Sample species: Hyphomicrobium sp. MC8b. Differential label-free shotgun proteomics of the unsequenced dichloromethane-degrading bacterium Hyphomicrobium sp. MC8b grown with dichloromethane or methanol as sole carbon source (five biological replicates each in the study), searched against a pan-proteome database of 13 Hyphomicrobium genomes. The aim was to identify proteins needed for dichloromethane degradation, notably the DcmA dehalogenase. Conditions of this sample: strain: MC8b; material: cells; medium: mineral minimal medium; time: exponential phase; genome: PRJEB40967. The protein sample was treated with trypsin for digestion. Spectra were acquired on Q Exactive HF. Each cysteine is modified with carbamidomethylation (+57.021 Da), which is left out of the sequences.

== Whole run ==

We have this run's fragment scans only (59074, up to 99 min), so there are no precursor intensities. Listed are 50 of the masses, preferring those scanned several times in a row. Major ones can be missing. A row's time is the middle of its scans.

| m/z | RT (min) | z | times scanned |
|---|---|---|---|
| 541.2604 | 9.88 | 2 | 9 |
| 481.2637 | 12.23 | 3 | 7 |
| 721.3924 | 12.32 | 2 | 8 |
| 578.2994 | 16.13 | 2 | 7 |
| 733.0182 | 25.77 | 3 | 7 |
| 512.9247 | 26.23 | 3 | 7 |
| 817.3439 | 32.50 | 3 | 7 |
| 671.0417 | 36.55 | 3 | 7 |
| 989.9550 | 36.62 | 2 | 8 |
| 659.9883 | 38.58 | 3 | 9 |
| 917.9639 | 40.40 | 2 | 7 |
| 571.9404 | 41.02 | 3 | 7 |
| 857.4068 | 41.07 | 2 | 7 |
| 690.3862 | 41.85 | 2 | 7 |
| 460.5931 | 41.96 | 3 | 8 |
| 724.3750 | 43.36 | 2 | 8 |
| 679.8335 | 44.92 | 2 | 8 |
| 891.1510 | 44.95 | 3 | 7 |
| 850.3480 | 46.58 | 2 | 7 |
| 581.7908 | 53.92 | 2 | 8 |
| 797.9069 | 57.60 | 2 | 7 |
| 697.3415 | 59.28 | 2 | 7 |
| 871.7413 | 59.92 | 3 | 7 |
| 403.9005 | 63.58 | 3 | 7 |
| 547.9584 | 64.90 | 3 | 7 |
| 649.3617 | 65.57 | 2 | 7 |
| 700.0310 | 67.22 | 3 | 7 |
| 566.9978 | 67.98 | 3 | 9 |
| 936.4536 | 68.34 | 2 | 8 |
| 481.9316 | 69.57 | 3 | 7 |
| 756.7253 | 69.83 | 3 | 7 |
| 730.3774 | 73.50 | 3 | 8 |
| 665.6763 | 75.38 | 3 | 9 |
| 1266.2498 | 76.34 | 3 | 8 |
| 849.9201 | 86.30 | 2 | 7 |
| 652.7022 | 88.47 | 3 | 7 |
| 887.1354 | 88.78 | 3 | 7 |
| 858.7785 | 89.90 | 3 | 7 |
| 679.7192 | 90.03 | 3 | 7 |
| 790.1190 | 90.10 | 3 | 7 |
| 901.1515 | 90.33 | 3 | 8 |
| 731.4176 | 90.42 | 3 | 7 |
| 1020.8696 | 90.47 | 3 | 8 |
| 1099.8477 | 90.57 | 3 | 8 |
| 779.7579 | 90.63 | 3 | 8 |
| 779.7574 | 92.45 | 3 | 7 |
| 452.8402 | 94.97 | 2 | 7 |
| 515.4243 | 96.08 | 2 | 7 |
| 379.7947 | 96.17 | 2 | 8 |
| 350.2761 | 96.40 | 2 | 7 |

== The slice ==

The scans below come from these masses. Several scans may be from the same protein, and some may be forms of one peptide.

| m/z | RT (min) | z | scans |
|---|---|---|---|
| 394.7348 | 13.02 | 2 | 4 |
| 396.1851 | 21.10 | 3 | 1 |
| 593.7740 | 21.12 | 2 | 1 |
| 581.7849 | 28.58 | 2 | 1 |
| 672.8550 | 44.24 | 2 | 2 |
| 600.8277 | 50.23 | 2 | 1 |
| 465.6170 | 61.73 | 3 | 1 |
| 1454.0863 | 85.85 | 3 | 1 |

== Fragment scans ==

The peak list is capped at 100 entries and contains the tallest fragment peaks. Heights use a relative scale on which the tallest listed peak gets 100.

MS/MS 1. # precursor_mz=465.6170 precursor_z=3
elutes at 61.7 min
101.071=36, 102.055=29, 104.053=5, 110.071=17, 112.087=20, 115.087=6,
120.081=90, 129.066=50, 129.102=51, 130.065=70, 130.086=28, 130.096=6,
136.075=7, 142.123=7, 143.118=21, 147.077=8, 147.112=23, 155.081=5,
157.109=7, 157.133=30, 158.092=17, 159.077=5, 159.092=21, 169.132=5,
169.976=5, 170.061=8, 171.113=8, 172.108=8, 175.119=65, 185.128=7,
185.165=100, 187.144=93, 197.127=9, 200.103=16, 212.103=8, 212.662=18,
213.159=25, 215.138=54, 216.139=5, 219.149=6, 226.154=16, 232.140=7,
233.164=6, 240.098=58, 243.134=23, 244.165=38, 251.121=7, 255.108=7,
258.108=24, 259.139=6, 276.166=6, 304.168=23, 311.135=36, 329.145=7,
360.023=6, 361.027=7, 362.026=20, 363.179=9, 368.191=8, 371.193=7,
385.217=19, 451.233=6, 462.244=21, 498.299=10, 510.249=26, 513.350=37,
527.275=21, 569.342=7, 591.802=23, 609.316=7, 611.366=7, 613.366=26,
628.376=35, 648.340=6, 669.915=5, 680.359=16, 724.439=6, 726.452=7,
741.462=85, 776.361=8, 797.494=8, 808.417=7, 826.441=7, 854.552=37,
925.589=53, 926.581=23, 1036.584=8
Fragment ions: 147.112: y1, 244.165: y2, 513.350: y4, 628.376: y5, 741.462: y6, 854.552: y7, 925.589: y8, 213.159: b2, 129.102: y1-H2O, 130.086: y1-NH3, 226.154: y2-H2O, 724.439: y6-NH3, 185.165: a2, 311.135: internal EQA-H2O, 329.145: internal EQA, 371.193: internal LEQ, 385.217: internal LDR, 498.299: internal ILDR, 101.071: Imm-Q, 102.055: Imm-E, 112.087: Imm-R-NH3
Candidate: VLEQAILDRLPK
Probability: 0.99

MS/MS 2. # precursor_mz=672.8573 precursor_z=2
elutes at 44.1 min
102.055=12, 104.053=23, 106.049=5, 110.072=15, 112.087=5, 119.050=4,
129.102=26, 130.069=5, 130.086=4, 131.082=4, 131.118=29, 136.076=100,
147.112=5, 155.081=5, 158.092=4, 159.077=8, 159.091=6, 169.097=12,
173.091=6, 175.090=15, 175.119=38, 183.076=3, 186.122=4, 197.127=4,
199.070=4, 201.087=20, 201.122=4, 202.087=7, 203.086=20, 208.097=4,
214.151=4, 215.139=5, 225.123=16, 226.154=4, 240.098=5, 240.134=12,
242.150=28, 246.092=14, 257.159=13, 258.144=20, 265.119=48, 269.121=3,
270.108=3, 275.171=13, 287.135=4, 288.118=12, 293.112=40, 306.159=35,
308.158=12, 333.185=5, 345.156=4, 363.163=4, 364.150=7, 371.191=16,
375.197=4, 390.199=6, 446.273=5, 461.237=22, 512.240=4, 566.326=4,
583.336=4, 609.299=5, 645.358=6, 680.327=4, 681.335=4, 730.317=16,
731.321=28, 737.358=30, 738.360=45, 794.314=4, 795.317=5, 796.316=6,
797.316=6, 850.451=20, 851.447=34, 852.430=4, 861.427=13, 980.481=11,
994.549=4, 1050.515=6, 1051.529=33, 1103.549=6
Fragment ions: 147.112: y1, 275.171: y2, 390.199: y3, 461.237: y4, 645.358: y6, 861.427: y8, 1103.549: y10, 242.150: b2, 371.191: b3, 129.102: y1-H2O, 130.086: y1-NH3, 257.159: y2-H2O, 258.144: y2-NH3, 225.123: b2-NH3, 214.151: a2, 102.055: Imm-E
Candidate: IQELSEAIADQK
Probability: 0.90
Further peaks fit a co-eluting peptide: YEAELGAYAAER (2+), giving 175.119: y1, 293.112: b2, 364.150: b3, 375.197: y3, 609.299: y5, 737.358: y7, 1050.515: y10

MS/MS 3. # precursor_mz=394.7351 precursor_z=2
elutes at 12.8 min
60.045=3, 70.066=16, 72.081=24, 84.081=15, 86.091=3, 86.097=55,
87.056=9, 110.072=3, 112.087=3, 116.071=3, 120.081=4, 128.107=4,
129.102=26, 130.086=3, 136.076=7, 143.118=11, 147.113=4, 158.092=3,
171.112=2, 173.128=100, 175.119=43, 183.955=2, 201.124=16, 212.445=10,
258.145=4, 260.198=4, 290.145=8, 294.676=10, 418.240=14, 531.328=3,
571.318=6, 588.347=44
Fragment ions: 175.119: y1, 418.240: y3, 531.328: y4, 588.347: y5, 294.676: y5++, 201.124: b2, 258.145: b3, 158.092: y1-NH3, 571.318: y5-NH3, 173.128: a2, 143.118: internal GI-CO, 171.112: internal GI, 60.045: Imm-S, 84.081: Imm-K-NH3, 86.097: Imm-L/I, 112.087: Imm-R-NH3
Candidate: ISGIDKR
Probability: 0.15
Could also be: ISGLDKR (0.15)
Mass alone cannot separate the I and L versions.

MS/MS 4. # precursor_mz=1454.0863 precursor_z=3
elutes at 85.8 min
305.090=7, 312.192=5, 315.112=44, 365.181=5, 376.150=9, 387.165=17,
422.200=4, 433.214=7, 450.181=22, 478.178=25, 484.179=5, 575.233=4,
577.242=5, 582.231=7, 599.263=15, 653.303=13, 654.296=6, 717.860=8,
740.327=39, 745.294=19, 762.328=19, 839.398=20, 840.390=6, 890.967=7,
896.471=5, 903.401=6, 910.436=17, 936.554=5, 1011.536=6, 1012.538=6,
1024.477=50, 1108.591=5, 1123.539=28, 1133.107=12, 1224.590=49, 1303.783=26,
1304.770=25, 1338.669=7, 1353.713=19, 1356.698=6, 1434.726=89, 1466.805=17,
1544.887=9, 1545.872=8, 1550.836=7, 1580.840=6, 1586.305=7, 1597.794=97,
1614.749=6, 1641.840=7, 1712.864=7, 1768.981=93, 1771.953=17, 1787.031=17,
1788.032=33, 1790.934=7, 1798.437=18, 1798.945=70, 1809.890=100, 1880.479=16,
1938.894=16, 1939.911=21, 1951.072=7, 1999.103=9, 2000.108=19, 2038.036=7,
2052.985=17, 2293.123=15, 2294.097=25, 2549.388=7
Fragment ions: none
Candidate: not identified

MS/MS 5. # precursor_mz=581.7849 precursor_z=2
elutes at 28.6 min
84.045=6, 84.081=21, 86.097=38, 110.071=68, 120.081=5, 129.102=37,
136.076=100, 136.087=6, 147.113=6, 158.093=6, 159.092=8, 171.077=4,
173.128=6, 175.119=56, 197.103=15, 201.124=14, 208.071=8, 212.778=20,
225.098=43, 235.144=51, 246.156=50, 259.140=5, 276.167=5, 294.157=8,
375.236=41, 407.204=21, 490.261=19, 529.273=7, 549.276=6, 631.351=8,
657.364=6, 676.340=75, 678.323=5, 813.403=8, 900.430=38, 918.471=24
Fragment ions: 175.119: y1, 276.167: y2, 375.236: y3, 490.261: y4, 676.340: y5, 813.403: y6, 407.204: y6++, 900.430: y7, 158.093: y1-NH3, 259.140: y2-NH3, 235.144: a2, 173.128: internal VT-CO, 197.103: internal SH-CO, 201.124: internal VT, 225.098: internal SH, 110.071: Imm-H, 136.076: Imm-Y, 159.092: Imm-W
Candidate: YVSHWDVTR
Probability: 0.99

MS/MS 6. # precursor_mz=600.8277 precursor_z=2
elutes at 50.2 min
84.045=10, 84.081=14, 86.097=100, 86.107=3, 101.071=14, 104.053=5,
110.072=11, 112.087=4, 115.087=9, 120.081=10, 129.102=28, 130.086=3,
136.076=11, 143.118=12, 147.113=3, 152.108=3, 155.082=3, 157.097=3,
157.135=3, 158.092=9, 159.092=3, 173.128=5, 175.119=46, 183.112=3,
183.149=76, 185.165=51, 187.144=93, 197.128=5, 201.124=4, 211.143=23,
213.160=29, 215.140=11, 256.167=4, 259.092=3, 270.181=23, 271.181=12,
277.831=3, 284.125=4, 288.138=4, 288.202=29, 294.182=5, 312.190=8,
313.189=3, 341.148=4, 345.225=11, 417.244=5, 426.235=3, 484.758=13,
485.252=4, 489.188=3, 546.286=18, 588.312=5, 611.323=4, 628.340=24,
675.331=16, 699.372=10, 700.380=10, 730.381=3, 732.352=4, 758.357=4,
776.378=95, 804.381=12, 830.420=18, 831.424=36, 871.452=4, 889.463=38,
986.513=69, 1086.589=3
Fragment ions: 175.119: y1, 288.202: y2, 417.244: y3, 546.286: y4, 675.331: y5, 776.378: y6, 889.463: y7, 986.513: y8, 215.140: b2, 312.190: b3, 158.092: y1-NH3, 271.181: y2-NH3, 758.357: y6-H2O, 871.452: y7-H2O, 484.758: y8-H2O++, 485.252: y8-NH3++, 197.128: b2-H2O, 294.182: b3-H2O, 187.144: a2, 183.149: internal LP-CO, 211.143: internal LP, 259.092: internal EE, 84.045: Imm-E-H2O, 86.097: Imm-L/I, 112.087: Imm-R-NH3
Candidate: TLPLTEEEIR
Probability: 0.99

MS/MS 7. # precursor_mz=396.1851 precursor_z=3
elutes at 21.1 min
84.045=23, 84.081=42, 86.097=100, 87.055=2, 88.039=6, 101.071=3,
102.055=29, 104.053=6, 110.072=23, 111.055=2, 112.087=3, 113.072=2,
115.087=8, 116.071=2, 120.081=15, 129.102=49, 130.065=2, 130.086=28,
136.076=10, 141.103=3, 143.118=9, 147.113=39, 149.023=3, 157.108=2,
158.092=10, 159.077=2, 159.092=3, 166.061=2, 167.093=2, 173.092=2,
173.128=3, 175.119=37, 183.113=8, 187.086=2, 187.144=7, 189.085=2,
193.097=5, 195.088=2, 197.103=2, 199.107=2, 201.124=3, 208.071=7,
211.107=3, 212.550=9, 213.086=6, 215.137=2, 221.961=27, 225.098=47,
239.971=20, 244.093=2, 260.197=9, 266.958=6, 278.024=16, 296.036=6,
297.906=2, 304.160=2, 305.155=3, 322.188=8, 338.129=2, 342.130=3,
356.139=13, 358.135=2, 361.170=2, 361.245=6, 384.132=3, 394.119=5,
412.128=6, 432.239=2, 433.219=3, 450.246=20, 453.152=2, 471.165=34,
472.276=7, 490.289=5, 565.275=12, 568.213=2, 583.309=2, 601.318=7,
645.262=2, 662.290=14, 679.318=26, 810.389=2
Fragment ions: 147.113: y1, 260.197: y2, 361.245: y3, 490.289: y4, 225.098: b2, 356.139: b3, 471.165: b4, 568.213: b5, 129.102: y1-H2O, 130.086: y1-NH3, 472.276: y4-H2O, 601.318: y5-H2O, 338.129: b3-H2O, 453.152: b4-H2O, 197.103: a2, 342.130: internal DPE, 384.132: internal HMD, 84.045: Imm-E-H2O, 84.081: Imm-K-NH3, 86.097: Imm-L/I, 88.039: Imm-D, 102.055: Imm-E, 104.053: Imm-M, 110.072: Imm-H
Candidate: SHMDPEETLK
Probability: 0.99

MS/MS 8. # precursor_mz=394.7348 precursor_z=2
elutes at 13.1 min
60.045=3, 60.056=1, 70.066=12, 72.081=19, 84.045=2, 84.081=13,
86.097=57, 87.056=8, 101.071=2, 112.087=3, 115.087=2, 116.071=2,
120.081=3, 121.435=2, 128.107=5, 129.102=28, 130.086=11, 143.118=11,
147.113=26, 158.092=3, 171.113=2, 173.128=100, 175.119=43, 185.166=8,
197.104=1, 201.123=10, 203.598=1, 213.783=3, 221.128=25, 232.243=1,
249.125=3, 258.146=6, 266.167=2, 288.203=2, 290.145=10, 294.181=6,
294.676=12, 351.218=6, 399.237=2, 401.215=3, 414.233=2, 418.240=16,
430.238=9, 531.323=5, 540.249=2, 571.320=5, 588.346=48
Fragment ions: 175.119: y1, 418.240: y3, 531.323: y4, 266.167: y4++, 588.346: y5, 294.676: y5++, 201.123: b2, 258.146: b3, 158.092: y1-NH3, 401.215: y3-NH3, 571.320: y5-NH3, 173.128: a2, 143.118: internal GI-CO, 171.113: internal GI, 414.233: internal GIDK, 60.045: Imm-S, 84.081: Imm-K-NH3, 86.097: Imm-L/I, 112.087: Imm-R-NH3
Candidate: ISGIDKR
Probability: 0.15
Could also be: ISGLDKR (0.15)
Mass alone cannot separate the I and L versions.

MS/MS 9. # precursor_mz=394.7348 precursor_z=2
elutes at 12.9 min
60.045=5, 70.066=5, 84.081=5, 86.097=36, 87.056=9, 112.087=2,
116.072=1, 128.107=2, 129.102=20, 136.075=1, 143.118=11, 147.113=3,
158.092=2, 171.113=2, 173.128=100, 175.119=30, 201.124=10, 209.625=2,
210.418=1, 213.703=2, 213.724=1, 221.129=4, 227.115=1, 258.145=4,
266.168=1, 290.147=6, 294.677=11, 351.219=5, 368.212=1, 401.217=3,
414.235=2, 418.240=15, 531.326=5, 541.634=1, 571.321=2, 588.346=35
Fragment ions: 175.119: y1, 418.240: y3, 531.326: y4, 266.168: y4++, 588.346: y5, 294.677: y5++, 201.124: b2, 258.145: b3, 158.092: y1-NH3, 401.217: y3-NH3, 571.321: y5-NH3, 173.128: a2, 143.118: internal GI-CO, 171.113: internal GI, 414.235: internal GIDK, 60.045: Imm-S, 84.081: Imm-K-NH3, 86.097: Imm-L/I, 112.087: Imm-R-NH3
Candidate: ISGIDKR
Probability: 0.20
Could also be: ISGLDKR (0.20)
Mass alone cannot separate the I and L versions.

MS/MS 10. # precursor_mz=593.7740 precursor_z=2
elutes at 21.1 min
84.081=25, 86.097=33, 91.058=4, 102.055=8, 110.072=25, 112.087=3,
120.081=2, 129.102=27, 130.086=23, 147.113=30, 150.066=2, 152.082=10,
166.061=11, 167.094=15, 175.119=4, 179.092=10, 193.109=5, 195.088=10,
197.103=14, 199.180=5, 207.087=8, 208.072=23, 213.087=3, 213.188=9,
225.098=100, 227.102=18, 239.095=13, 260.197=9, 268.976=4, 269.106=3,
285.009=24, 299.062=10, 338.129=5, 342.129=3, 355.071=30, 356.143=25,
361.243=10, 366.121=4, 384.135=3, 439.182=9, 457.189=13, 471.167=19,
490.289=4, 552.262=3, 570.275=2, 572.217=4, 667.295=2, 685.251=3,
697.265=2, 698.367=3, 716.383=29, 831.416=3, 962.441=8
The same neutral mass as scan 7, in a different charge state and at about the same time. Recurring here: scan 7's b2, b3, b4, y1, y2, y3 and y4.
Fragment ions: 147.113: y1, 260.197: y2, 361.243: y3, 490.289: y4, 716.383: y6, 831.416: y7, 962.441: y8, 225.098: b2, 356.143: b3, 471.167: b4, 697.265: b6, 129.102: y1-H2O, 130.086: y1-NH3, 698.367: y6-H2O, 207.087: b2-H2O, 338.129: b3-H2O, 197.103: a2, 213.087: internal DP, 227.102: internal PE, 269.106: internal HM, 342.129: internal DPE, 384.135: internal HMD, 570.275: internal PEETL, 84.081: Imm-K-NH3, 86.097: Imm-L/I, 102.055: Imm-E, 110.072: Imm-H
Candidate: SHMDPEETLK
Probability: 0.99

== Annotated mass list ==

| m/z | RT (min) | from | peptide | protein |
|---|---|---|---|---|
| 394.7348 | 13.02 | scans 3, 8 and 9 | ISGIDKR (only a guess) | Uncharacterized protein (A0A1I7NJ47), if the peptide is right |
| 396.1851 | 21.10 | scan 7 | SHMDPEETLK | Dihydrofolate reductase (N0B4S4) |
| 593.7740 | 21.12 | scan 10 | SHMDPEETLK | Dihydrofolate reductase (N0B4S4) |
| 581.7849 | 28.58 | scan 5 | YVSHWDVTR | Dihydrofolate reductase (N0B4S4) |
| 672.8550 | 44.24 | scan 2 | IQELSEAIADQK | Uncharacterized protein (A0A1I7NJ47) |
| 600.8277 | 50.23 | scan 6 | TLPLTEEEIR | a variant or close relative of Uncharacterized protein (A0A1I7NJ47) |
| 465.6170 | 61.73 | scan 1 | VLEQAILDRLPK | Uncharacterized protein (A0A1I7NJ47) |
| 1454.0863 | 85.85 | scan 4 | no label | - |

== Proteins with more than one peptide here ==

- Scans 1, 2 and 6: 3 peptides of Uncharacterized protein (SAMN04488557_2397, A0A1I7NJ47, Hyphomicrobium facile) or of its close relatives. Scans 3, 8 and 9 may belong here too.
- Scans 5, 7 and 10: 2 peptides of Dihydrofolate reductase (HYPDE_31568, N0B4S4, Hyphomicrobium denitrificans). These scans cover residues 75-84 and 106-114 of its 138 residues.